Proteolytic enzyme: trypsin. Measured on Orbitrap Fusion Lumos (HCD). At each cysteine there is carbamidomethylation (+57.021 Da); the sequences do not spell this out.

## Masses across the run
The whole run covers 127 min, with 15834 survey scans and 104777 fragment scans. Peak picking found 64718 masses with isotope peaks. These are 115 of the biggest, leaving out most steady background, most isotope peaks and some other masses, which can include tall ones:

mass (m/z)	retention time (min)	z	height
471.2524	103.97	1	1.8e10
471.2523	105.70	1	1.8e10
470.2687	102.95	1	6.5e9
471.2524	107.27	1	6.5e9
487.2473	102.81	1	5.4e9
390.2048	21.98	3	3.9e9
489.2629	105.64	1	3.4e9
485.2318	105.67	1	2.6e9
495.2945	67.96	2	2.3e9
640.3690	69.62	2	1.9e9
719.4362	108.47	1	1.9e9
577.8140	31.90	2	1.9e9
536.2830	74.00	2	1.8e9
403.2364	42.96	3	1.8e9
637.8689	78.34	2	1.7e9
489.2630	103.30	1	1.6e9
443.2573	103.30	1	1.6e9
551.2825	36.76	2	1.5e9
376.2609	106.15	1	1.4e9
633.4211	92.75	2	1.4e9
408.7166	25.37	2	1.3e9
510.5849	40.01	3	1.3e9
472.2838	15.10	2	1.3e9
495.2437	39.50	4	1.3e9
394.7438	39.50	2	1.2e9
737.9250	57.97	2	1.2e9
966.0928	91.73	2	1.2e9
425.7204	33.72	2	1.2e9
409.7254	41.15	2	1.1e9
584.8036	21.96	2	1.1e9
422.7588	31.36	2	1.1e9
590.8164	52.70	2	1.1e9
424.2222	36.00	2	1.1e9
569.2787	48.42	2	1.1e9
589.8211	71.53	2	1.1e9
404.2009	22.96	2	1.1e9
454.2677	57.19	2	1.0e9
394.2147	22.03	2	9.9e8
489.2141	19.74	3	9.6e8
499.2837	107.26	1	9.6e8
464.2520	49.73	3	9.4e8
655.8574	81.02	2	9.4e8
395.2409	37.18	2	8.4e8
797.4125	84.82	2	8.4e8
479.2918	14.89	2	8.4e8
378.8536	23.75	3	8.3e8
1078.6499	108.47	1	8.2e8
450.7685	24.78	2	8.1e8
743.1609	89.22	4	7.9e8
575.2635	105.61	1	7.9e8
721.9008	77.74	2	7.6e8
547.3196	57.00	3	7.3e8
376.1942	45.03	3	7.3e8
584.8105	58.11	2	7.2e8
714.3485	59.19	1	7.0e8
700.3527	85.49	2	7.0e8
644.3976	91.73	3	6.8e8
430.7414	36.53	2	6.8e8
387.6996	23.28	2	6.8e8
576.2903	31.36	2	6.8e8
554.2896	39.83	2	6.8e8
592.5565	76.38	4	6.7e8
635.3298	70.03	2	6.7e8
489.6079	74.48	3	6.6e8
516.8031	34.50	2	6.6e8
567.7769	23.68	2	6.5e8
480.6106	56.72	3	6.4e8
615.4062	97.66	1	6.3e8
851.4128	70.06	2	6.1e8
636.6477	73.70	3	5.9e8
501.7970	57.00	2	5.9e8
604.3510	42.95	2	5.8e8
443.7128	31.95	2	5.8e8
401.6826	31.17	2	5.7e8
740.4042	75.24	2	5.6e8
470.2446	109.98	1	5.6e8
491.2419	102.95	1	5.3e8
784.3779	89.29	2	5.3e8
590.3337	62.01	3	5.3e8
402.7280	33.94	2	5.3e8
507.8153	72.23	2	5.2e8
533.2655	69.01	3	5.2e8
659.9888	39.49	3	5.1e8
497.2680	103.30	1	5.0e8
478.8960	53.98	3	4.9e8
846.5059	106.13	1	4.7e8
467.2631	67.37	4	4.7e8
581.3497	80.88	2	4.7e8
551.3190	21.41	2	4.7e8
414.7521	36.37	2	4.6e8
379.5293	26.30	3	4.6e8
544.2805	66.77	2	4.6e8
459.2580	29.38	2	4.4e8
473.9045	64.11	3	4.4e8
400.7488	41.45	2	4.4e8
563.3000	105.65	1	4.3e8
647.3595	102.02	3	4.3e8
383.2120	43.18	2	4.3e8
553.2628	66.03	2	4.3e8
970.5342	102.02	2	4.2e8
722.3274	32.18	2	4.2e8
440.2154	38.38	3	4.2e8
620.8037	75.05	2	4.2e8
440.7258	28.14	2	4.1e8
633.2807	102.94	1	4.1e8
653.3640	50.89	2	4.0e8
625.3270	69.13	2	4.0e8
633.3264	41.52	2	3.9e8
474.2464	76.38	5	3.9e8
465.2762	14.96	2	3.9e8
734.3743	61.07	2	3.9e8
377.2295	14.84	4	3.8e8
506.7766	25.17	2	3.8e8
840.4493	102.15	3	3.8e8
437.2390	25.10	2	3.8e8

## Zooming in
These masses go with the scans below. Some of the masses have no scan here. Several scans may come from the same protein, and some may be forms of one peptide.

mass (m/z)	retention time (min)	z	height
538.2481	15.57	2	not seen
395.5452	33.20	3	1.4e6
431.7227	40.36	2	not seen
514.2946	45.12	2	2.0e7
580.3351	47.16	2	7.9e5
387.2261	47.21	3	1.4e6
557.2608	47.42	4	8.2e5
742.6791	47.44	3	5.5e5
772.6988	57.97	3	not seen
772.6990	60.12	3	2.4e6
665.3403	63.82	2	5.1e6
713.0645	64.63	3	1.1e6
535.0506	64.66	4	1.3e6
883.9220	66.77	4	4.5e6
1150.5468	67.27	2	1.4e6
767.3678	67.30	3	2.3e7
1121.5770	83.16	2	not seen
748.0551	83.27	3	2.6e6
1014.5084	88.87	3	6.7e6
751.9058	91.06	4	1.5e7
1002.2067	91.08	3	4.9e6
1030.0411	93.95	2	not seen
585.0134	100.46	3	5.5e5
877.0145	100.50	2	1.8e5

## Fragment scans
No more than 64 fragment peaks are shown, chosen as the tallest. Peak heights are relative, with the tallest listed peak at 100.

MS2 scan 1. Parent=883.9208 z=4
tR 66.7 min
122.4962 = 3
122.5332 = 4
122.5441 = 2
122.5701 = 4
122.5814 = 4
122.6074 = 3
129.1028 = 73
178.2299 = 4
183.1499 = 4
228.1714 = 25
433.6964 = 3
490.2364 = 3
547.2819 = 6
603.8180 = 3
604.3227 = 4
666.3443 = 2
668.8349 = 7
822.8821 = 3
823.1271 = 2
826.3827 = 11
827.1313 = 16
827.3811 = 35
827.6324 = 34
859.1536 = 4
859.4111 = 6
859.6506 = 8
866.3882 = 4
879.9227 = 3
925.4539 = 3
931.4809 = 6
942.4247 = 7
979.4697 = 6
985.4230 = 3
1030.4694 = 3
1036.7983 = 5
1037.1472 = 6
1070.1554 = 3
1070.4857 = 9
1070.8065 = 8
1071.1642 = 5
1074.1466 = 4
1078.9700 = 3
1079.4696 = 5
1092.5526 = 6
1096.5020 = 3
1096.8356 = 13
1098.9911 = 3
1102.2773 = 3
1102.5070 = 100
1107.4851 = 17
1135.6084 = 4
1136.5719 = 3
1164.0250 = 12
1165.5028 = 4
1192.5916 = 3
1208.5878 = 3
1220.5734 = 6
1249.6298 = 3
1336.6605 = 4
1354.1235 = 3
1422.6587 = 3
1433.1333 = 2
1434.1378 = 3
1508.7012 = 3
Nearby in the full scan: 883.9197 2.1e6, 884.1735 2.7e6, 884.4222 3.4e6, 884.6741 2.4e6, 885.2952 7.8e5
Top candidate: VKPTELCAGHLIGGTDSCQGDSGGPLVCFEKDK (confidence 0.90)
Interpreted peaks: 1102.51 [y31(3+)]; 129.10 [y1-H2O]; 827.38 [y31(4+) isotope]; 827.63 [y31(4+) 2nd isotope]; 228.17 [b2]; 1107.49 [y21(2+)]; 827.13 [y31(4+)]; 1164.03 [y22(2+)]; 826.38 [y6]; 1070.49 [y30(3+) isotope]; 942.42 [y17(2+)]; 668.83 [y12(2+)]; 547.28 [b10(2+)]; 859.41 [y32(4+) isotope]; 1220.57 [y23(2+)]; 1079.47 [y20(2+) isotope]; 122.57 [y2-H2O(2+)]; 1336.66 [y12]; 859.15 [y32(4+)]; 604.32 [b11(2+) isotope]; 1078.97 [y20(2+)]; 1098.99 [b21(2+)]; 925.45 [y7]; 1508.70 [y14]; 1192.59 [y10]; 603.82 [b11(2+)]; 1434.14 [b28(2+)]; 1354.12 [b27(2+)]; 1070.16 [y30(3+)]; 1249.63 [y11]; 1433.13 [y27(2+)]; 666.34 [y5]

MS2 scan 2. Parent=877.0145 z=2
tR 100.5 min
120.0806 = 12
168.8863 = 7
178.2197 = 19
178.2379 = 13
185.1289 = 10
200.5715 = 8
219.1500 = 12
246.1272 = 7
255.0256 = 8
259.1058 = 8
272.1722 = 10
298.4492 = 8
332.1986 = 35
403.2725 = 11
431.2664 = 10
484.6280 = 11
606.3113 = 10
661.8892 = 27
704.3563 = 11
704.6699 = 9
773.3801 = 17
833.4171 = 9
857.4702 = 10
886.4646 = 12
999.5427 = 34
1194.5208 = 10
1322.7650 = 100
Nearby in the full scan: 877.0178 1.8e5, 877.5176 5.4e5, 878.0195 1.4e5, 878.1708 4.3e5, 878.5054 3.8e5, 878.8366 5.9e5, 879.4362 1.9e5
Top candidate: LAFVPLLLLCNVQPR (confidence 0.99)
Interpreted peaks: 1322.77 [y11]; 332.20 [b3]; 999.54 [y8]; 661.89 [y11(2+)]; 773.38 [y6]; 886.46 [y7]; 120.08 [imm. F]; 403.27 [a4]; 431.27 [b4]; 185.13 [b2]; 272.17 [y2]

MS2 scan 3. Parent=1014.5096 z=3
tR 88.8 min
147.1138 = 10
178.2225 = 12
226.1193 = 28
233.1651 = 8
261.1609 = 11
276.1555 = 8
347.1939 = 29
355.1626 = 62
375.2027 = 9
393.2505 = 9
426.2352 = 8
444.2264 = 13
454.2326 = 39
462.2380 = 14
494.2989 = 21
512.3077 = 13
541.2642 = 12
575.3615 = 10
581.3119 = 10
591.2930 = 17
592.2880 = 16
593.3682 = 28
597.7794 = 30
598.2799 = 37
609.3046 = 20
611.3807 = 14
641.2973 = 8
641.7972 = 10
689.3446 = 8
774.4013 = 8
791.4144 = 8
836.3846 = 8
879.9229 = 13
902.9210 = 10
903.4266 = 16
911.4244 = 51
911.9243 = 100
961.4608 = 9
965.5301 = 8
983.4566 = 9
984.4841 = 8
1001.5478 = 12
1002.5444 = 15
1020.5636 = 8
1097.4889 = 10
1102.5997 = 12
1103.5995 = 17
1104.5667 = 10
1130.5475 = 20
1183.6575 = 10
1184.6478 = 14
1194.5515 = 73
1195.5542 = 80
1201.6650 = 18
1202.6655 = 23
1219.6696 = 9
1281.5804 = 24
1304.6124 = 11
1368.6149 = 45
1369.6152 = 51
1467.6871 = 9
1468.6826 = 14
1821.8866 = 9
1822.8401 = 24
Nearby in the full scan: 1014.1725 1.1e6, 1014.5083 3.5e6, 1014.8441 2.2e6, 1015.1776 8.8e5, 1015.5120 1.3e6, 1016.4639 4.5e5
Top candidate: LFNSFPITVTVPQEVSSPNFM[+15.9949]ENVAEK as its M+1 isotope (confidence 0.90)
Interpreted peaks: 911.92 [y16(2+) isotope]; 1195.55 [y10 isotope]; 1194.55 [y10]; 355.16 [PQE internal]; 1369.62 [y12 isotope]; 911.42 [y16(2+)]; 1368.61 [y12]; 454.23 [VPQE internal]; 598.28 [y10(2+) isotope]; 597.78 [y10(2+)]; 347.19 [y3]; 226.12 [PQ internal]; 1281.58 [y11]; 1202.67 [b11-NH3]; 1130.55 [y10-CH4SO]; 609.30 [b5]; 1201.67 [b11-H2O]; 1103.60 [b10-H2O isotope]; 591.29 [b5-H2O]; 903.43 [y16-NH3(2+) isotope]; 1002.54 [b9-NH3]; 462.24 [b4]; 1468.68 [y13 isotope]; 611.38 [PITVTV internal]; 512.31 [PITVT internal]; 444.23 [b4-H2O]; 1001.55 [b9-H2O]; 541.26 [PQEVS internal]; 1102.60 [b10-H2O]; 261.16 [b2]; 1304.61 [y12-CH4SO]; 641.80 [y11(2+) isotope]; 581.31 [a5]; 902.92 [y16-NH3(2+)]; 147.11 [y1]; 1097.49 [y9]; 1219.67 [b11]; 375.20 [b3]; 1467.69 [y13]; 983.46 [y8]; 426.24 [TVPQ internal]; 276.16 [y2]; 689.34 [y6]; 836.38 [y7]; 233.17 [a2]; 641.30 [y11(2+)]

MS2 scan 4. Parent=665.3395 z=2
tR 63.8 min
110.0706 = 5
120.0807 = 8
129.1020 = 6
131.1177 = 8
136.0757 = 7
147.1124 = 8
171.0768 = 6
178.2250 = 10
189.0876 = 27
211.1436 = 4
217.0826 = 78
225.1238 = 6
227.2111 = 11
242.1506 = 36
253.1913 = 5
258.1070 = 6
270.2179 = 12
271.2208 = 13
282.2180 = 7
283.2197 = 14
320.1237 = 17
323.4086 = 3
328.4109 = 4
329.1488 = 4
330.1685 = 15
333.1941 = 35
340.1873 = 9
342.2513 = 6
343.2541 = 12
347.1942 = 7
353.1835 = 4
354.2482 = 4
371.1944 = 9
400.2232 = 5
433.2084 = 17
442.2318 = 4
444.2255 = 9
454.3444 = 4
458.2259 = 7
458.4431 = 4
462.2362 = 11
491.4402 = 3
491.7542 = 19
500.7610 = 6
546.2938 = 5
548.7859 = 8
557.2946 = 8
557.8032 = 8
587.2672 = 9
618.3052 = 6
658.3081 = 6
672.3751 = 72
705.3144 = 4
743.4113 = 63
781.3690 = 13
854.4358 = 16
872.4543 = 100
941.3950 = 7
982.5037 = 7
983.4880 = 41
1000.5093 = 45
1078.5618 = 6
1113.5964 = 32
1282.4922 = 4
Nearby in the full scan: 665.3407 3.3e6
Top candidate: SQ[+0.9840]LQEAPLEWK (confidence 0.99)
Interpreted peaks: 872.45 [y7]; 217.08 [b2]; 672.38 [y5]; 743.41 [y6]; 1000.51 [y8]; 983.49 [y8-NH3]; 242.15 [LQ internal]; 333.19 [y2]; 1113.60 [y9]; 189.09 [a2]; 491.75 [y8-H2O(2+)]; 854.44 [y7-H2O]; 330.17 [b3]; 462.24 [y3]; 371.19 [Q[+0.9840]LQ internal]; 340.19 [PLE internal]; 444.23 [y3-H2O]; 587.27 [b5]; 147.11 [y1]; 557.29 [y9(2+)]; 548.79 [y9-NH3(2+)]; 458.23 [b4]; 982.50 [y8-H2O]; 500.76 [y8(2+)]; 129.10 [y1-H2O]; 258.11 [QE internal]; 658.31 [b6]; 442.23 [LQEA internal]; 329.15 [QEA internal]; 211.14 [PL internal]

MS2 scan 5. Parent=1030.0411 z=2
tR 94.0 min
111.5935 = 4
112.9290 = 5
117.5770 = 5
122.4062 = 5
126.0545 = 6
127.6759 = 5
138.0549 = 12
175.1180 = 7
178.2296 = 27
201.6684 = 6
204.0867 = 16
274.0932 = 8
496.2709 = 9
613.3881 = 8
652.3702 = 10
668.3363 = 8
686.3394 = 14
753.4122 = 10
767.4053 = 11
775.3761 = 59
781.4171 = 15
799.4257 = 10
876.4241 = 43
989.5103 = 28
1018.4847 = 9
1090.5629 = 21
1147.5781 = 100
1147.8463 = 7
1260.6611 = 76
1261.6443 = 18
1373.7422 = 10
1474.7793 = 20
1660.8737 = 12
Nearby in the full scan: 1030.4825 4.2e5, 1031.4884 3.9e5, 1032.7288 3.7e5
Top candidate: GDILGETILGTLTPSETWR (confidence 0.99)
Interpreted peaks: 1147.58 [y10]; 1260.66 [y11]; 775.38 [y6]; 876.42 [y7]; 989.51 [y8]; 1090.56 [y9]; 1474.78 [y13]; 781.42 [b8-H2O]; 686.34 [b7]; 1660.87 [y15]; 1373.74 [y12]; 799.43 [b8]; 668.34 [b7-H2O]; 175.12 [y1]

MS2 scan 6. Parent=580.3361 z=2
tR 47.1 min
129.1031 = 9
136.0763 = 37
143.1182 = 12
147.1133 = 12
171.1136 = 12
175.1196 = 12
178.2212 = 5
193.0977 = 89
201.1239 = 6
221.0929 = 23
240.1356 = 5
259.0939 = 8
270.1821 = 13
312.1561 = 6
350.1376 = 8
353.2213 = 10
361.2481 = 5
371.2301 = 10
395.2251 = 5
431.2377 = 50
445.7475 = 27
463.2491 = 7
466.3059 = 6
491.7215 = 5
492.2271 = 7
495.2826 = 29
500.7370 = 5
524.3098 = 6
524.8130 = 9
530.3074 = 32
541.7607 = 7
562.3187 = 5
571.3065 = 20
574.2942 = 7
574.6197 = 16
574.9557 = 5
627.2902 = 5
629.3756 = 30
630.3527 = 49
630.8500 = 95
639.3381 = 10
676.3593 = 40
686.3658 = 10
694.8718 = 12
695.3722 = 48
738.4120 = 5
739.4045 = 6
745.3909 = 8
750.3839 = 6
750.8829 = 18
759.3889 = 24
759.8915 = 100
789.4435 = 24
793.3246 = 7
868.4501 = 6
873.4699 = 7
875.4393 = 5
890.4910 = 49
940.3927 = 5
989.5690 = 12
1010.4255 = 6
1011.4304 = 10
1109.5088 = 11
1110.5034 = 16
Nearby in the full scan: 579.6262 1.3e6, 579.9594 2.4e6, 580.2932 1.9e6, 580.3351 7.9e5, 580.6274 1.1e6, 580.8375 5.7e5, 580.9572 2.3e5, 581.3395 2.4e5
Top candidate: GLVTINVCRK (confidence 0.99)
Interpreted peaks: 890.49 [y7]; 676.36 [y5]; 495.28 [y8(2+)]; 445.75 [y7(2+)]; 789.44 [y6]; 270.18 [b3]; 143.12 [a2]; 989.57 [y8]; 171.11 [b2]; 147.11 [y1]; 371.23 [b4]; 353.22 [b4-H2O]; 129.10 [y1-H2O]; 463.25 [y3]; 873.47 [y7-NH3]; 466.31 [b5-H2O]; 562.32 [y4]; 395.23 [y6(2+)]

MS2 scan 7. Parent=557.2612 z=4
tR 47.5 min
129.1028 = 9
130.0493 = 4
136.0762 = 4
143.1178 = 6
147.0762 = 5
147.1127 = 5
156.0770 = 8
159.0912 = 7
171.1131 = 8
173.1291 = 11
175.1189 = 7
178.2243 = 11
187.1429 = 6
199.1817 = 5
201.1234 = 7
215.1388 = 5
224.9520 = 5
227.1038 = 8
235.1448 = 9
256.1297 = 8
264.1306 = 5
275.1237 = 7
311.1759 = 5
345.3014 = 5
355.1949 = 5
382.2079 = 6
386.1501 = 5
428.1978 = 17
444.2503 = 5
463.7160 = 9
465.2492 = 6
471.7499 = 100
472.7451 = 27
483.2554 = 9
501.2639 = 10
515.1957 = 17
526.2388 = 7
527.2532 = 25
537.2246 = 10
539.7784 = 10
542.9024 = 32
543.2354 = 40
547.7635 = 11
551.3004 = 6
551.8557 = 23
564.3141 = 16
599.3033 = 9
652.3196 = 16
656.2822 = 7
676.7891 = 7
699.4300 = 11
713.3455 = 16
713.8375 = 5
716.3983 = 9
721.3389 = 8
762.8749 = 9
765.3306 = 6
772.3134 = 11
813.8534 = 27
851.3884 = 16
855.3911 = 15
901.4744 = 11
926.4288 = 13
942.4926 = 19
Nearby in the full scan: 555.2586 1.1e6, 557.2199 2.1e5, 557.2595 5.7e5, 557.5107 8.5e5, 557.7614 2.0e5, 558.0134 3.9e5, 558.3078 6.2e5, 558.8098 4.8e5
Top candidate: ATTVAGVPCQEWAAQEPHHH (confidence 0.90)
Interpreted peaks: 543.24 [y13(3+) isotope]; 542.90 [y13(3+)]; 813.85 [y13(2+)]; 527.25 [y4]; 515.20 [PCQE internal]; 428.20 [y7(2+)]; 855.39 [y7]; 926.43 [y8]; 772.31 [PCQEWA internal]; 547.76 [y9-H2O(2+)]; 501.26 [b6]; 483.26 [b6-H2O]; 463.72 [y8(2+)]; 256.13 [b3-H2O]; 156.08 [y1]; 676.79 [y11-NH3(2+)]; 656.28 [y5]; 159.09 [imm. W]; 765.33 [y12(2+)]; 264.13 [y4(2+)]; 355.19 [b4-H2O]; 386.15 [PCQ internal]; 444.25 [b5]

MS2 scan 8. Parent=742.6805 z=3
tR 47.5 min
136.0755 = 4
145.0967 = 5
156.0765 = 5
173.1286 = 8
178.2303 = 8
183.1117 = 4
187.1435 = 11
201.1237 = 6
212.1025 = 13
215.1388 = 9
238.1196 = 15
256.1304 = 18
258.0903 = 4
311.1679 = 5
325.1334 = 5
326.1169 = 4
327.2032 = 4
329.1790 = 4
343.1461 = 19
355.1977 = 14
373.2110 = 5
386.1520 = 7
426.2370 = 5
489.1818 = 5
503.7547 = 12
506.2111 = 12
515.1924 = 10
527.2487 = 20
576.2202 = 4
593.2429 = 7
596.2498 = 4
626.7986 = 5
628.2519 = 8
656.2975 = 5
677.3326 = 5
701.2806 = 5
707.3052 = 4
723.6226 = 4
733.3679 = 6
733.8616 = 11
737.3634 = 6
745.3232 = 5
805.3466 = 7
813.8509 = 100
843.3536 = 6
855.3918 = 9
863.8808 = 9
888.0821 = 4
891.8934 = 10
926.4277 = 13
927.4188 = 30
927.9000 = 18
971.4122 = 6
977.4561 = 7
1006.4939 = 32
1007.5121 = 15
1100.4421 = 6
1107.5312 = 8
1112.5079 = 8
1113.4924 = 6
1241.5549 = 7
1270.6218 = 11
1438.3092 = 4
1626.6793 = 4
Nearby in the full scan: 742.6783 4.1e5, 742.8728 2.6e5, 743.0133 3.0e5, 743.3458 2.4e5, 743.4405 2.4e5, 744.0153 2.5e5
Same neutral mass as scan 7, at another charge and at about the same time. Shared peaks include scan 7's y1, y4, y5, y7, y8 and y13(2+).
Top candidate: ATTVAGVPCQEWAAQEPHHH (confidence 0.99)
Interpreted peaks: 813.85 [y13(2+)]; 927.42 [y16(2+)]; 527.25 [y4]; 256.13 [b3-H2O]; 355.20 [b4-H2O]; 926.43 [y8]; 515.19 [PCQE internal]; 891.89 [y15(2+)]; 855.39 [y7]; 173.13 [TV-CO internal]; 1112.51 [y9]; 1241.55 [y10]; 805.35 [y13-NH3(2+)]; 386.15 [PCQ internal]; 201.12 [TV internal]; 156.08 [y1]; 656.30 [y5]; 373.21 [b4]; 426.24 [b5-H2O]; 145.10 [a2]; 183.11 [TV-H2O internal]; 327.20 [VAGV internal]; 1626.68 [y13]; 258.09 [PC internal]

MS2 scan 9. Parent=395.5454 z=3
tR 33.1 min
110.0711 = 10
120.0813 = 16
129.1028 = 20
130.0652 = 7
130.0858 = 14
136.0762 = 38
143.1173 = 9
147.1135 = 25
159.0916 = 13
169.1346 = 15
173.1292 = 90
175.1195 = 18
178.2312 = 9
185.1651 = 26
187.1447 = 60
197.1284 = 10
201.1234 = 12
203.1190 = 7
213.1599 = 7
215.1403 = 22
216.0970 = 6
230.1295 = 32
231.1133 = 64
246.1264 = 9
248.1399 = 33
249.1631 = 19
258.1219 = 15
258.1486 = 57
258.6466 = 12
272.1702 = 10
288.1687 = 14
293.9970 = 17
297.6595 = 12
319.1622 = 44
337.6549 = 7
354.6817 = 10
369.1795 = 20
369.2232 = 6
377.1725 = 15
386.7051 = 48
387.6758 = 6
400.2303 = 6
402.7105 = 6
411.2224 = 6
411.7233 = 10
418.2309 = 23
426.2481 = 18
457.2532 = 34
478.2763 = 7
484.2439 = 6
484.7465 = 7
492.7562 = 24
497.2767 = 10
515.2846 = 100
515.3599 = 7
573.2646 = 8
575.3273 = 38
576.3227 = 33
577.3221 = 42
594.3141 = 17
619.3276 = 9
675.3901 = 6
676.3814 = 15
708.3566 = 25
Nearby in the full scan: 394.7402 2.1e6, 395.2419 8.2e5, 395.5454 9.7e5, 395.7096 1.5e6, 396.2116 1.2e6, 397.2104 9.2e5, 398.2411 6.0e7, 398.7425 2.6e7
Top candidate: SLYLNHGPQR (confidence 0.99)
Interpreted peaks: 173.13 [a2]; 136.08 [imm. Y]; 457.25 [y4]; 708.36 [y6]; 492.76 [y8(2+)]; 175.12 [y1]; 594.31 [y5]; 297.66 [y5(2+)]; 201.12 [b2]; 354.68 [y6(2+)]; 110.07 [imm. H]; 484.75 [y8-NH3(2+) isotope]; 484.24 [y8-NH3(2+)]; 411.22 [y7(2+)]; 400.23 [y3]; 402.71 [y7-NH3(2+)]

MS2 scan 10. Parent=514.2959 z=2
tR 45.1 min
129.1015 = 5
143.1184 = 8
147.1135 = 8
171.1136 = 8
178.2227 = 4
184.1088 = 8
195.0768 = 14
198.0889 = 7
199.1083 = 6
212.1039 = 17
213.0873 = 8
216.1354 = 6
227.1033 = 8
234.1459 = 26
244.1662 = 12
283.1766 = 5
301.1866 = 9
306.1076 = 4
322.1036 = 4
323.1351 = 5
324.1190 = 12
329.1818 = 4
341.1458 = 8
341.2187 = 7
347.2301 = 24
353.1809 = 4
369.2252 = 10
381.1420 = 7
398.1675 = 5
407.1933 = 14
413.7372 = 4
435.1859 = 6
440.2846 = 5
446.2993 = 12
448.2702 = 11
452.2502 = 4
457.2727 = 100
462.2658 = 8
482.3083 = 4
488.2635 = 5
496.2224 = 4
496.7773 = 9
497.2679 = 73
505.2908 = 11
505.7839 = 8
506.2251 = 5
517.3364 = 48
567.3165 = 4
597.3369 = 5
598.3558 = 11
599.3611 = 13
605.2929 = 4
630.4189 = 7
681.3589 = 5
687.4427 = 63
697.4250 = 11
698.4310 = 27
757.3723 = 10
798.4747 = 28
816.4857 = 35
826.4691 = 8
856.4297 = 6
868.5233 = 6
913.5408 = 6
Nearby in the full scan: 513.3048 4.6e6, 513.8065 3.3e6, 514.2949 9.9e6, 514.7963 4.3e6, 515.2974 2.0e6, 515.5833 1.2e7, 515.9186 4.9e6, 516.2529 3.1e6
Top candidate: NPEGIAVISK (confidence 0.99)
Interpreted peaks: 457.27 [y9(2+)]; 687.44 [y7]; 517.34 [y5]; 816.49 [y8]; 798.47 [y8-H2O]; 234.15 [y2]; 347.23 [y3]; 212.10 [b2]; 195.08 [b2-NH3]; 446.30 [y4]; 324.12 [b3-NH3]; 505.29 [parent-H2O(2+)]; 448.27 [y9-H2O(2+)]; 184.11 [a2]; 147.11 [y1]; 341.15 [b3]; 171.11 [GI internal]; 143.12 [GI-CO internal]; 505.78 [parent-NH3(2+)]; 227.10 [PE internal]; 341.22 [GIAV internal]; 630.42 [y6]; 381.14 [b4-NH3]; 199.11 [PE-CO internal]; 913.54 [y9]; 216.14 [y2-H2O]; 129.10 [y1-H2O]; 681.36 [b7]; 398.17 [b4]; 323.14 [b3-H2O]; 567.32 [PEGIAV internal]

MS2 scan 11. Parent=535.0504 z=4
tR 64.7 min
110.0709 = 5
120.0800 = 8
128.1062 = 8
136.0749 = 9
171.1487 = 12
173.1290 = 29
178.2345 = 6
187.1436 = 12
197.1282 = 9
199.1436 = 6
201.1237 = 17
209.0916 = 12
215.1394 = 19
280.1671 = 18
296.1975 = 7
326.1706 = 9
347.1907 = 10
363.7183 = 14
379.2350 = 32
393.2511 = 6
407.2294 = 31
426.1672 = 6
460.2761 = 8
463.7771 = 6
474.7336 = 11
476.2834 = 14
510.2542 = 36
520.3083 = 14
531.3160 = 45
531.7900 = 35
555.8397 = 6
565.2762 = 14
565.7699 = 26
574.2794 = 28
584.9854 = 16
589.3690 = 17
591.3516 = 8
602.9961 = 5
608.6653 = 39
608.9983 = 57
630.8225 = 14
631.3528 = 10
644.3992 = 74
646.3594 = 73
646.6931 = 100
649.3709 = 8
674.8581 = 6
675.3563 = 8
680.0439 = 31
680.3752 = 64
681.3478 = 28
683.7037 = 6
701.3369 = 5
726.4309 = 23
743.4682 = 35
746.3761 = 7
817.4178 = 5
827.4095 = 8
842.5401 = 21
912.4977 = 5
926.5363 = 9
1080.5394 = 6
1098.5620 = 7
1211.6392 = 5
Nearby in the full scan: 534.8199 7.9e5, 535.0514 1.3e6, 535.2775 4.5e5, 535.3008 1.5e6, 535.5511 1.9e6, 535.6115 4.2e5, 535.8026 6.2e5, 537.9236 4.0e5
Top candidate: VTLAADRGGADIASIHLVTTR (confidence 0.99)
Interpreted peaks: 646.69 [y19(3+) isotope]; 646.36 [y19(3+)]; 680.38 [y20(3+) isotope]; 609.00 [y18(3+) isotope]; 608.67 [y18(3+)]; 680.04 [y20(3+)]; 173.13 [a2]; 726.43 [y6]; 589.37 [y5]; 201.12 [b2]; 584.99 [y17(3+)]; 476.28 [y4]; 363.72 [y6(2+)]; 926.54 [y8]; 296.20 [b3-H2O]; 555.84 [y10(2+)]; 463.78 [y8(2+)]; 1211.64 [b13]; 110.07 [imm. H]; 912.50 [b10]
Probable co-eluting peptide: EPVVLALAEK, charge 2, m/z 534.82; its peaks: 326.17 [b3]; 460.28 [y4]; 531.32 [y5]; 644.40 [y6]; 743.47 [y7]; 842.54 [y8]

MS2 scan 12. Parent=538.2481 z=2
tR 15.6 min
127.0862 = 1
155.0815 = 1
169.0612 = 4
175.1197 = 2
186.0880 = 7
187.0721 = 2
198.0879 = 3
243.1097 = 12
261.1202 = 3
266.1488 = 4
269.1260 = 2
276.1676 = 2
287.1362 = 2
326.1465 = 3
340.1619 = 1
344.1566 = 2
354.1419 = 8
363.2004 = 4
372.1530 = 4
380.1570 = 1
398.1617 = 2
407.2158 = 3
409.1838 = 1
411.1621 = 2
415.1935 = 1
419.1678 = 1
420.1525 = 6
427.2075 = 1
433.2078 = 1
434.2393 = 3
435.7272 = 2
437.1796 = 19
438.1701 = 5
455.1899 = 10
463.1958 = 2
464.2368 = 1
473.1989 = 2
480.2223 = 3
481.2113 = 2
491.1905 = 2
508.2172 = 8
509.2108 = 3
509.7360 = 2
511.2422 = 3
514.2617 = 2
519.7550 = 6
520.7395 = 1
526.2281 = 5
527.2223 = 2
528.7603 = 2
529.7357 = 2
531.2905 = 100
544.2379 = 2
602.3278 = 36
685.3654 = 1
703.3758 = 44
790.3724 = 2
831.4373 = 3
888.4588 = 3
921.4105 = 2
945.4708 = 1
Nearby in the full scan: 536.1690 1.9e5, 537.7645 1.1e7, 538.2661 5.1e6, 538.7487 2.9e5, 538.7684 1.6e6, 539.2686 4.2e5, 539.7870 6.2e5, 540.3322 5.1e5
Top candidate: GPMNEDREK (confidence 0.90)
Interpreted peaks: 790.37 [y6]; 529.74 [parent-NH3(2+)]; 509.74 [y8(2+)]; 921.41 [y7]; 127.09 [a2]; 155.08 [b2]

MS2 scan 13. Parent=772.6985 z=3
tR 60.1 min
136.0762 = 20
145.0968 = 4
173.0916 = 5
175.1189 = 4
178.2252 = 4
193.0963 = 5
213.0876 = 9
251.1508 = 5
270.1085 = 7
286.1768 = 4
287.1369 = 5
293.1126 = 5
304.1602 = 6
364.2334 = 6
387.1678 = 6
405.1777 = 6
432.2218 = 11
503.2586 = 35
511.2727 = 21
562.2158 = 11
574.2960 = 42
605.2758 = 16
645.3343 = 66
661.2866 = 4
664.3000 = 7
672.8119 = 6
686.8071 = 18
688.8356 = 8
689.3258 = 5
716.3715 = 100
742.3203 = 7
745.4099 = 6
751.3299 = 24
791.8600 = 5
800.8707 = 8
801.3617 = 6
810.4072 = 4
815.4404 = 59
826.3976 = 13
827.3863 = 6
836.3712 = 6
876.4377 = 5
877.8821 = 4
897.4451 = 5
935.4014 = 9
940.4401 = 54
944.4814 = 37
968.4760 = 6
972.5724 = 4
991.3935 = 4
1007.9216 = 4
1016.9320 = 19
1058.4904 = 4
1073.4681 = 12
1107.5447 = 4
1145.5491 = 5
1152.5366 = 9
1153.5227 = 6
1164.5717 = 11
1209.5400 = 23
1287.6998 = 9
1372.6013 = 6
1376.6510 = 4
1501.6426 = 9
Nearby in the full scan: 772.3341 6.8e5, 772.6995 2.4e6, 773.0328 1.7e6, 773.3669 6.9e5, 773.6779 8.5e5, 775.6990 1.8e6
Top candidate: IHIM[+15.9949]PSMNPDGYEVAAAAQER (confidence 0.98)
Interpreted peaks: 716.37 [y7]; 645.33 [y6]; 815.44 [y8]; 940.44 [b8]; 574.30 [y5]; 944.48 [y9]; 503.26 [y4]; 751.33 [b13(2+)]; 1209.54 [b11]; 511.27 [b4]; 136.08 [imm. Y]; 686.81 [b12(2+)]; 605.28 [b11(2+)]; 826.40 [b7]; 432.22 [y3]; 1164.57 [y11]; 562.22 [PDGYE internal]; 1501.64 [b13]; 213.09 [PD internal]; 800.87 [b14(2+)]; 688.84 [y13(2+)]; 270.11 [PDG internal]; 742.32 [b13-H2O(2+)]; 304.16 [y2]; 1372.60 [b12]; 827.39 [b15-H2O(2+)]; 836.37 [b15(2+)]; 364.23 [b3]; 791.86 [b14-H2O(2+)]; 251.15 [b2]; 876.44 [b8-CH4SO]; 1145.55 [b11-CH4SO]; 287.14 [y2-NH3]; 293.11 [YE internal]; 1376.65 [y13]; 661.29 [PDGYEV internal]; 175.12 [y1]; 1107.54 [y10]

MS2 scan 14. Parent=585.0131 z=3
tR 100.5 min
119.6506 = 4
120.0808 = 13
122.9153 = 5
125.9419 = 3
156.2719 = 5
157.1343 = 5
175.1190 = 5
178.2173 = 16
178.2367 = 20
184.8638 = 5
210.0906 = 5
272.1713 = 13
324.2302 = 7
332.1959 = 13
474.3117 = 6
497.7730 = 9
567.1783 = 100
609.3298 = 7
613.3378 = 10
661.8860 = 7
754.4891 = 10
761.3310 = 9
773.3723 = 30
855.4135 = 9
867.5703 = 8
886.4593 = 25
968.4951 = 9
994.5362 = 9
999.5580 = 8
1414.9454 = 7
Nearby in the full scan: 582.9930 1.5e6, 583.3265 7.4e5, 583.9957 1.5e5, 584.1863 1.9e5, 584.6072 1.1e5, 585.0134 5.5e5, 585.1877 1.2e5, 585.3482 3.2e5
Same neutral mass as scan 2, at another charge and at about the same time. Shared peaks include that scan's b3, y2, y6, y7, y8 and y11(2+).
Top candidate: LAFVPLLLLCNVQPR (confidence 0.99)
Interpreted peaks: 773.37 [y6]; 886.46 [y7]; 272.17 [y2]; 332.20 [b3]; 120.08 [imm. F]; 754.49 [b7]; 613.34 [y5]; 999.56 [y8]; 867.57 [b8]; 661.89 [y11(2+)]; 324.23 [PLL internal]; 157.13 [a2]; 175.12 [y1]

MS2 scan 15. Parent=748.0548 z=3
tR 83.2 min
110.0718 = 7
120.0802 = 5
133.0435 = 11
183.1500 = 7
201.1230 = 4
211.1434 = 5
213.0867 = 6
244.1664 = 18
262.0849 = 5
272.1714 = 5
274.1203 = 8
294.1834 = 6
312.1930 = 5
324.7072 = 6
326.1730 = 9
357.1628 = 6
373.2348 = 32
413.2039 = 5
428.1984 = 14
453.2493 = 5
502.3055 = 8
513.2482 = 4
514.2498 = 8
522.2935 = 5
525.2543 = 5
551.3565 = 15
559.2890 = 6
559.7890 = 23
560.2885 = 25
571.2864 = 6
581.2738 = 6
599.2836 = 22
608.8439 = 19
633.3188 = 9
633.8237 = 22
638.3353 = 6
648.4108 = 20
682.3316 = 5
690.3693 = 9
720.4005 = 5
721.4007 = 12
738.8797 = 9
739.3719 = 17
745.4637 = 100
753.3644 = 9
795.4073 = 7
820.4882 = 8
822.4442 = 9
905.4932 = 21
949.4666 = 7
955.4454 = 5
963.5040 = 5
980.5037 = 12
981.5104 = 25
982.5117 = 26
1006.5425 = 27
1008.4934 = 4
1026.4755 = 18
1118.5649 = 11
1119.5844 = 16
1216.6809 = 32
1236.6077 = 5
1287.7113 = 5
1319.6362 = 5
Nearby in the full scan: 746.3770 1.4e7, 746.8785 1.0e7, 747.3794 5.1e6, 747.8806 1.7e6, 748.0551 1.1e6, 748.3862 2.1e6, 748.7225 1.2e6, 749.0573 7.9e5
Top candidate: WSPDLPVCAPITCPPPPIPK (confidence 0.99)
Interpreted peaks: 745.46 [y7]; 1216.68 [y11]; 373.23 [y7(2+)]; 1006.54 [y9]; 599.28 [b5]; 905.49 [y8]; 648.41 [y6]; 608.84 [y11(2+)]; 244.17 [y2]; 1026.48 [b9]; 551.36 [y5]; 428.20 [PVCA internal]; 133.04 [imm. C(cam)]; 822.44 [y15(2+)]; 326.17 [PDL internal]; 502.31 [PPPPI internal]; 274.12 [b2]; 795.41 [b7]; 183.15 [LP-CO internal]; 357.16 [PVC internal]; 571.29 [a5]; 638.34 [PVCAPI internal]; 294.18 [PIT-H2O internal]; 581.27 [b5-H2O]; 213.09 [PD internal]; 324.71 [y6(2+)]; 262.08 [TC internal]; 453.25 [y8(2+)]; 1236.61 [b11]; 211.14 [LP internal]; 413.20 [SPDL internal]; 955.45 [b8]; 525.25 [PVCAP internal]; 522.29 [PDLPV internal]; 312.19 [PIT internal]; 1287.71 [y12]

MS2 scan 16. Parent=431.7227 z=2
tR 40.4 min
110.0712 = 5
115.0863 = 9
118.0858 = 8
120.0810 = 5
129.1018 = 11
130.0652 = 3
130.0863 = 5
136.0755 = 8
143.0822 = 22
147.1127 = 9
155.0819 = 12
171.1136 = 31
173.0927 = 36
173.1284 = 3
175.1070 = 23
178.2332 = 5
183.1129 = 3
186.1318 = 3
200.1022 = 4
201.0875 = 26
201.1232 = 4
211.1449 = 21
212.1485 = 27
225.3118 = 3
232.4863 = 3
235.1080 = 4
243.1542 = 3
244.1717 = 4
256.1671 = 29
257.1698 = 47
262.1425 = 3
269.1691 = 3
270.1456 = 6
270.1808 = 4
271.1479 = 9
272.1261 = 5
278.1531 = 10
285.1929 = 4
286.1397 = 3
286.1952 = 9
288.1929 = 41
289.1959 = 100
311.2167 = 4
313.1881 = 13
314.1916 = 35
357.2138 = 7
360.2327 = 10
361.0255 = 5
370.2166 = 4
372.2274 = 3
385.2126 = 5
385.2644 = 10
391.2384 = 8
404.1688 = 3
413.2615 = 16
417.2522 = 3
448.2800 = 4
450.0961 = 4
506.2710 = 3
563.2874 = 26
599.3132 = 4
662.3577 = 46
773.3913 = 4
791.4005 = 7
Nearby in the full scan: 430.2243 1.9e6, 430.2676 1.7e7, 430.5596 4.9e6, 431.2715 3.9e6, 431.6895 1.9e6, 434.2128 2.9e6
Top candidate: AEVGDIMK (confidence 0.99)
Interpreted peaks: 662.36 [y6]; 173.09 [a2]; 563.29 [y5]; 201.09 [b2]; 129.10 [y1-H2O]; 278.15 [y2]; 147.11 [y1]; 391.24 [y3]; 791.40 [y7]; 130.09 [y1-NH3]; 272.13 [VGD internal]; 773.39 [y7-H2O]; 506.27 [y4]; 286.14 [EVG internal]

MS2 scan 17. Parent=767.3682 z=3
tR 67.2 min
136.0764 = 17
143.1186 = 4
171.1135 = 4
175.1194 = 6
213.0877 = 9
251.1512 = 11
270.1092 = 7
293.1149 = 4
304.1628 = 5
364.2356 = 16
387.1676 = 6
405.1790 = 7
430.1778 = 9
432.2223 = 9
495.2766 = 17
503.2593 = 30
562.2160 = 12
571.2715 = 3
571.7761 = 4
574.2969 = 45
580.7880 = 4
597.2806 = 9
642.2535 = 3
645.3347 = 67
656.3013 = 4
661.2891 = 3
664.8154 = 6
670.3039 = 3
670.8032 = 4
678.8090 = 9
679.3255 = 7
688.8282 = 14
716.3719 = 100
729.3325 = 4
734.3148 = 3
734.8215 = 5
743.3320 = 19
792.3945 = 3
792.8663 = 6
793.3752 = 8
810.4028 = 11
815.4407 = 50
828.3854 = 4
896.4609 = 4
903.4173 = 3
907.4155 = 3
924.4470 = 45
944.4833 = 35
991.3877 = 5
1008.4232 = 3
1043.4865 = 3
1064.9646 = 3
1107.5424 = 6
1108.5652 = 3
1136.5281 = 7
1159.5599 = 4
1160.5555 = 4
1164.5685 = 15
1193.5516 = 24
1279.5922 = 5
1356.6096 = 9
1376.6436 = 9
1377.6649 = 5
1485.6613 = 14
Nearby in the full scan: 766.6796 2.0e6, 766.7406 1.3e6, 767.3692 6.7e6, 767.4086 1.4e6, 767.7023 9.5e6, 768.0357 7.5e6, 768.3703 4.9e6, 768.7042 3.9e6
Compared with scan 13, this peptide measures about 15.99 Da lighter. The peaks in common include scan 13's y6, y7, y8, y9, y10, y11, y13 and y13(2+). Moved by the same mass, divided by the ion's charge: scan 13's b4 to 495.28, b7 to 810.40, b8 to 924.45, b11 to 1193.55, b11(2+) to 597.28.
Top candidate: IHIMPSMNPDGYEVAAAAQER (confidence 0.99)
Interpreted peaks: 716.37 [y7]; 645.33 [y6]; 815.44 [y8]; 574.30 [y5]; 924.45 [b8]; 944.48 [y9]; 503.26 [y4]; 1193.55 [b11]; 743.33 [b13(2+)]; 495.28 [b4]; 136.08 [imm. Y]; 364.24 [b3]; 1164.57 [y11]; 688.83 [y13(2+)]; 1485.66 [b13]; 562.22 [PDGYE internal]; 251.15 [b2]; 810.40 [b7]; 1356.61 [b12]; 597.28 [b11(2+)]; 1376.64 [y13]; 432.22 [y3]; 430.18 [PSMN internal]; 678.81 [b12(2+)]; 213.09 [PD internal]; 793.38 [b14(2+) isotope]; 270.11 [PDG internal]; 1136.53 [b10]; 792.87 [b14(2+)]; 1107.54 [y10]; 175.12 [y1]; 1279.59 [y12]; 304.16 [y2]; 734.82 [b13-NH3(2+)]; 828.39 [b15(2+)]; 293.11 [YE internal]; 143.12 [VA-CO internal]; 171.11 [VA internal]; 661.29 [PDGYEV internal]; 642.25 [PSMNPD internal]; 903.42 [y17(2+)]; 907.42 [b8-NH3]; 792.39 [b7-H2O]

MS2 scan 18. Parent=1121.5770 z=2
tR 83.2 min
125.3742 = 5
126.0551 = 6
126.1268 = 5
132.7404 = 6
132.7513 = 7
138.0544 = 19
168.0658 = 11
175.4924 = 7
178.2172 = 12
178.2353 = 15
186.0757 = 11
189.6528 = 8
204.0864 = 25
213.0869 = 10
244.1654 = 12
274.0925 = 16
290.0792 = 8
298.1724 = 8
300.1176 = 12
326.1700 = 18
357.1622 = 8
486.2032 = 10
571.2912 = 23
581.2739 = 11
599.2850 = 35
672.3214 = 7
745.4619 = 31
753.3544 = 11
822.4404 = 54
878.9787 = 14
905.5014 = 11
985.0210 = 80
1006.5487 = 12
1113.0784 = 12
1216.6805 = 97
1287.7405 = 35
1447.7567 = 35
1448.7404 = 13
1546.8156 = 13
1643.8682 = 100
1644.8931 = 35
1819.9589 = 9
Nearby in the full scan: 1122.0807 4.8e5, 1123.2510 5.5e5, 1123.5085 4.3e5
The same neutral mass as scan 15, at another charge and at about the same time. Recurring here: scan 15's b5, y2, y7, y8, y9, y11 and y15(2+).
Top candidate: WSPDLPVCAPITCPPPPIPK (confidence 0.99)
Interpreted peaks: 1643.87 [y15]; 1216.68 [y11]; 985.02 [y18(2+)]; 822.44 [y15(2+)]; 1447.76 [y13]; 599.29 [b5]; 745.46 [y7]; 571.29 [a5]; 326.17 [PDL internal]; 878.98 [y16(2+)]; 1546.82 [y14]; 1006.55 [y9]; 1113.08 [parent-NH3(2+)]; 300.12 [SPD internal]; 244.17 [y2]; 581.27 [b5-H2O]; 905.50 [y8]; 213.09 [PD internal]; 486.20 [b4]; 357.16 [PVC internal]

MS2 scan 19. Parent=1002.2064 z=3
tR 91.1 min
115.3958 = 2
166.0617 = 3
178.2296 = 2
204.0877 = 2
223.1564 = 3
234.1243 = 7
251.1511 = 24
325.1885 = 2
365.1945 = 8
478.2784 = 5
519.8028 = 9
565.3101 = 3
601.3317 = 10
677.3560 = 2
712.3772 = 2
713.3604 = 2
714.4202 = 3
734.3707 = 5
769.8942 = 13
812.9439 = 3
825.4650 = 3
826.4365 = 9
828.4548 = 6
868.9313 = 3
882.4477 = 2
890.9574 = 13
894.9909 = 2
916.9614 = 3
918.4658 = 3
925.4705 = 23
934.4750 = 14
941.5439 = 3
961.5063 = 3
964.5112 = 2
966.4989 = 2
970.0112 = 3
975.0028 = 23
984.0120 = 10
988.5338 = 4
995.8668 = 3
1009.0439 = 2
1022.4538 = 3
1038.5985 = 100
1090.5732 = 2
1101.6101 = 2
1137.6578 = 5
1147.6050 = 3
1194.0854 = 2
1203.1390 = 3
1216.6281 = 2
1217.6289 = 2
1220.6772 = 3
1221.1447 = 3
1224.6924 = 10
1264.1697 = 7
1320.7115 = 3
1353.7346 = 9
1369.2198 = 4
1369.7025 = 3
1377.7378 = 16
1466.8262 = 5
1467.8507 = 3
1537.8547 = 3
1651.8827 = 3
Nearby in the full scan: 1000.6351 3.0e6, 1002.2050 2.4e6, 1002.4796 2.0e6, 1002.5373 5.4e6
Top candidate: LHNLSFLYLDHNALESVPLNLPESLR (confidence 0.99)
Interpreted peaks: 1038.60 [y9]; 251.15 [b2]; 975.00 [b17-H2O(2+)]; 925.47 [b16-H2O(2+)]; 1377.74 [y24(2+)]; 934.48 [b16(2+)]; 769.89 [b13(2+)]; 890.96 [b15(2+)]; 601.33 [y5]; 984.01 [b17(2+)]; 1224.69 [y11]; 519.80 [y9(2+)]; 1353.73 [y12]; 826.44 [b14(2+)]; 365.19 [b3]; 1264.17 [y22(2+)]; 828.45 [y7]; 478.28 [b4]; 1137.66 [y10]; 1466.83 [y13]; 734.37 [b12(2+)]; 1369.22 [y24-NH3(2+)]; 988.53 [b8]; 1320.71 [y23(2+)]; 825.47 [b7]; 941.54 [y8]; 565.31 [b5]; 1537.85 [y14]; 714.42 [y6]; 223.16 [a2]; 1651.88 [b14]; 964.51 [y25(3+)]; 1090.57 [y19(2+)]; 1217.63 [b10 isotope]; 1009.04 [y18(2+)]; 882.45 [b15-NH3(2+)]; 1101.61 [b9]; 712.38 [b6]; 677.36 [b11(2+)]; 894.99 [y16(2+)]; 1216.63 [b10]; 325.19 [PLN internal]

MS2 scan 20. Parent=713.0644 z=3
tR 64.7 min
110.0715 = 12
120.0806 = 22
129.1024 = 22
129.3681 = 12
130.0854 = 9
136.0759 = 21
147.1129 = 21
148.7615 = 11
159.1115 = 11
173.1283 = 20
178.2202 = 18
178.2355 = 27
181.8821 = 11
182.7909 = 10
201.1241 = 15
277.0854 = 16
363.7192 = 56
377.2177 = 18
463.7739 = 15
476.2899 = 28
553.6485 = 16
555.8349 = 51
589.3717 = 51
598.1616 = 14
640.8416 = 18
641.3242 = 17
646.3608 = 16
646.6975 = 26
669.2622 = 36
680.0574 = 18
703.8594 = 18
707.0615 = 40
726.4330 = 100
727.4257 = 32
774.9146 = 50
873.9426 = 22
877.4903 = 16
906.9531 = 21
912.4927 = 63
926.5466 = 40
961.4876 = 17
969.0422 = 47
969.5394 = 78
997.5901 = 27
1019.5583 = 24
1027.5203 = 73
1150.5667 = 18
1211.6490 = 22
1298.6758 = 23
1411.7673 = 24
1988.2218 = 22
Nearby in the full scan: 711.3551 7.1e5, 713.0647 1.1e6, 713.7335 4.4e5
Same neutral mass as scan 11, in a different charge state and at about the same time. The peaks in common include that scan's y4, y5, y6, y6(2+), y8, y8(2+), y10(2+) and y19(3+).
Top candidate: VTLAADRGGADIASIHLVTTR (confidence 0.99)
Interpreted peaks: 726.43 [y6]; 969.54 [y19(2+) isotope]; 1027.52 [b11]; 912.49 [b10]; 363.72 [y6(2+)]; 589.37 [y5]; 555.83 [y10(2+)]; 774.91 [b16(2+)]; 969.04 [y19(2+)]; 926.55 [y8]; 707.06 [parent-H2O(3+)]; 727.43 [b7]; 476.29 [y4]; 997.59 [y9]; 646.70 [y19(3+) isotope]; 1411.77 [b15]; 1019.56 [y20(2+)]; 1298.68 [b14]; 1211.65 [b13]; 173.13 [a2]; 640.84 [b14-H2O(2+)]; 377.22 [y3]; 641.32 [b14-NH3(2+)]; 646.36 [y19(3+)]; 201.12 [b2]; 463.77 [y8(2+)]; 110.07 [imm. H]

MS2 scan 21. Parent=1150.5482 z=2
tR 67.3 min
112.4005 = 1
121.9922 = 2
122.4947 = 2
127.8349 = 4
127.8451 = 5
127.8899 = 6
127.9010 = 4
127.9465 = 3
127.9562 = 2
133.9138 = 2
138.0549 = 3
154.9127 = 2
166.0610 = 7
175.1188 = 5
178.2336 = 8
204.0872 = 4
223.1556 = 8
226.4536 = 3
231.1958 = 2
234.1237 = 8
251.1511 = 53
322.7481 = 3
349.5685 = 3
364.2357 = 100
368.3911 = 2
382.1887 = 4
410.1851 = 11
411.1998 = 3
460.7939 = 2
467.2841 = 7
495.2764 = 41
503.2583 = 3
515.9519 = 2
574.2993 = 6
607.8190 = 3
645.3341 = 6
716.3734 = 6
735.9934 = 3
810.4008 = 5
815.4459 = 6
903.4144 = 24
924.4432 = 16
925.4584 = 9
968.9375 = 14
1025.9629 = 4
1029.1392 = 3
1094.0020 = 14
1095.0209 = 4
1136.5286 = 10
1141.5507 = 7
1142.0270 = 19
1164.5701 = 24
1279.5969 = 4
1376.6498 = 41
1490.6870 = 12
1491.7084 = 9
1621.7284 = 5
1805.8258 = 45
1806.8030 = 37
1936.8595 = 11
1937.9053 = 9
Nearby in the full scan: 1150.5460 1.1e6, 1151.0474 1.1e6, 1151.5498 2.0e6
The same neutral mass as scan 17, at another charge and at about the same time. The peaks in common include that scan's y5, y6, y7, y8, y11, y12, y13 and y17(2+).
Top candidate: IHIMPSMNPDGYEVAAAAQER (confidence 0.99)
Interpreted peaks: 364.24 [b3]; 251.15 [b2]; 1805.83 [y17]; 495.28 [b4]; 1376.65 [y13]; 903.41 [y17(2+)]; 1164.57 [y11]; 1142.03 [parent-NH3(2+)]; 924.44 [b8]; 968.94 [y18(2+)]; 1094.00 [y20(2+)]; 1490.69 [y14]; 1936.86 [y18]; 1136.53 [b10]; 223.16 [a2]; 467.28 [a4]; 1141.55 [parent-H2O(2+)]; 716.37 [y7]; 574.30 [y5]; 815.45 [y8]; 645.33 [y6]; 175.12 [y1]; 810.40 [b7]; 1621.73 [y15]; 1279.60 [y12]; 503.26 [y4]

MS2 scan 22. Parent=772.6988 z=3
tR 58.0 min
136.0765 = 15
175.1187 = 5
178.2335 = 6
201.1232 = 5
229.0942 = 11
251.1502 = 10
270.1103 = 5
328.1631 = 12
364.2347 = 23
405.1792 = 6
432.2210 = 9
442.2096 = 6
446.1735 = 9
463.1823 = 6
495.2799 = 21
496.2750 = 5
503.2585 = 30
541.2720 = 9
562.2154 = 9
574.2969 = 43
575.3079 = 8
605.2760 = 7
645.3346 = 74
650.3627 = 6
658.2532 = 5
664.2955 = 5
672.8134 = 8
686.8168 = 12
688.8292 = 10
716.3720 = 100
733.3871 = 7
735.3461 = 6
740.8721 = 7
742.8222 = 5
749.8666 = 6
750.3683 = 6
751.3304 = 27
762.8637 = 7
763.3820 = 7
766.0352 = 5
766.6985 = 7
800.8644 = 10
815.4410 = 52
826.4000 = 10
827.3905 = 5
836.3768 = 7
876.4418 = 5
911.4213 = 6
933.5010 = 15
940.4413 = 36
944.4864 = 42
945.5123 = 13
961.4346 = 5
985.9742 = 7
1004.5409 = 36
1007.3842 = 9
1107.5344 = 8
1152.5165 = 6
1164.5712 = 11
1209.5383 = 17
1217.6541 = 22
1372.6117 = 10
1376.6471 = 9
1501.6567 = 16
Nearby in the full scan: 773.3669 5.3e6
The same precursor as scan 13, but 2 min earlier. A modification may sit on another residue here, which would move the fragments between the two sites. Recurring here: that scan's y6, y7, y8, y9, y10, y11, y13 and y13(2+).
Top candidate: IHIMPSM[+15.9949]NPDGYEVAAAAQER (confidence 0.98)
Interpreted peaks: 716.37 [y7]; 645.33 [y6]; 815.44 [y8]; 574.30 [y5]; 944.49 [y9]; 940.44 [b8]; 503.26 [y4]; 751.33 [b13(2+)]; 364.23 [b3]; 495.28 [b4]; 1209.54 [b11]; 1501.66 [b13]; 136.08 [imm. Y]; 686.82 [b12(2+)]; 1164.57 [y11]; 800.86 [b14(2+)]; 251.15 [b2]; 826.40 [b7]; 1372.61 [b12]; 688.83 [y13(2+)]; 562.22 [PDGYE internal]; 1376.65 [y13]; 432.22 [y3]; 446.17 [PSM[+15.9949]N internal]; 1107.53 [y10]; 766.70 [parent-H2O(3+)]; 605.28 [b11(2+)]; 836.38 [b15(2+)]; 911.42 [y17(2+)]; 1152.52 [b10]; 742.82 [b13-NH3(2+)]; 876.44 [b8-CH4SO]; 175.12 [y1]; 270.11 [PDG internal]; 658.25 [PSM[+15.9949]NPD internal]

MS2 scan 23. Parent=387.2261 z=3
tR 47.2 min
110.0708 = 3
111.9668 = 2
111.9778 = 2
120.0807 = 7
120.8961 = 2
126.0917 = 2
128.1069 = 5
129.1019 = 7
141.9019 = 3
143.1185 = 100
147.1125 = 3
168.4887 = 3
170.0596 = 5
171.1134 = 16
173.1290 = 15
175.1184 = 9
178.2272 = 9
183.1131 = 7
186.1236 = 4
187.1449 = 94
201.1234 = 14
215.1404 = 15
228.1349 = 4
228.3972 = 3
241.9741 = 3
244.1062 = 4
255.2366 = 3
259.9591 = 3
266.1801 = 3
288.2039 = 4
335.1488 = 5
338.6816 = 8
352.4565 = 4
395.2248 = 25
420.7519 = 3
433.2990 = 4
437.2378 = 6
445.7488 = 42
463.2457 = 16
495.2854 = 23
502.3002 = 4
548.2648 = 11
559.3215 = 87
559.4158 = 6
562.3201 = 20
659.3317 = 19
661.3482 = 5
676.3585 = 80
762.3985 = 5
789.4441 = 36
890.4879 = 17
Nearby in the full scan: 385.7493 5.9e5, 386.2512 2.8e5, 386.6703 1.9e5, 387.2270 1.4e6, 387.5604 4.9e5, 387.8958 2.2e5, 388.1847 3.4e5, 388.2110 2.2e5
The same neutral mass as scan 6, at another charge and at about the same time. Recurring here: scan 6's y3, y4, y5, y6, y6(2+), y7, y7(2+) and y8(2+).
Top candidate: GLVTINVCRK (confidence 0.99)
Interpreted peaks: 143.12 [a2]; 187.14 [TI-CO internal]; 676.36 [y5]; 445.75 [y7(2+)]; 789.44 [y6]; 395.22 [y6(2+)]; 495.29 [y8(2+)]; 562.32 [y4]; 659.33 [y5-NH3]; 890.49 [y7]; 463.25 [y3]; 171.11 [b2]; 215.14 [TI internal]; 173.13 [VT-CO internal]; 201.12 [VT internal]; 338.68 [y5(2+)]; 183.11 [VT-H2O internal]; 129.10 [y1-H2O]; 437.24 [y7-NH3(2+)]; 228.13 [IN internal]; 147.11 [y1]

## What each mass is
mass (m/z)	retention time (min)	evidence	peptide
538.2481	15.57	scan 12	GPMNEDREK
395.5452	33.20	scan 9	SLYLNHGPQR
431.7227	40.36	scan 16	AEVGDIMK
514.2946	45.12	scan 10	NPEGIAVISK
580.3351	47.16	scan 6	GLVTINVCRK
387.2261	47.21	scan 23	GLVTINVCRK
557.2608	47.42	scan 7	ATTVAGVPCQEWAAQEPHHH
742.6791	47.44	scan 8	ATTVAGVPCQEWAAQEPHHH
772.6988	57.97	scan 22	IHIMPSM[+15.9949]NPDGYEVAAAAQER
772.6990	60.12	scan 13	IHIM[+15.9949]PSMNPDGYEVAAAAQER
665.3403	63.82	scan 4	SQ[+0.9840]LQEAPLEWK
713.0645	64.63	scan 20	VTLAADRGGADIASIHLVTTR
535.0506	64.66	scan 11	VTLAADRGGADIASIHLVTTR
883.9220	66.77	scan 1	VKPTELCAGHLIGGTDSCQGDSGGPLVCFEKDK
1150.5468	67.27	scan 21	IHIMPSMNPDGYEVAAAAQER
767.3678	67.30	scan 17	IHIMPSMNPDGYEVAAAAQER
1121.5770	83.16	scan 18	WSPDLPVCAPITCPPPPIPK
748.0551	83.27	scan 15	WSPDLPVCAPITCPPPPIPK
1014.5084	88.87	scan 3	LFNSFPITVTVPQEVSSPNFM[+15.9949]ENVAEK as its M+1 isotope
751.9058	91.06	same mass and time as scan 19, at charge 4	LHNLSFLYLDHNALESVPLNLPESLR
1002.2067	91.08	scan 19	LHNLSFLYLDHNALESVPLNLPESLR
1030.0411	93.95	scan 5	GDILGETILGTLTPSETWR
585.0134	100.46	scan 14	LAFVPLLLLCNVQPR
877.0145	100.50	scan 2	LAFVPLLLLCNVQPR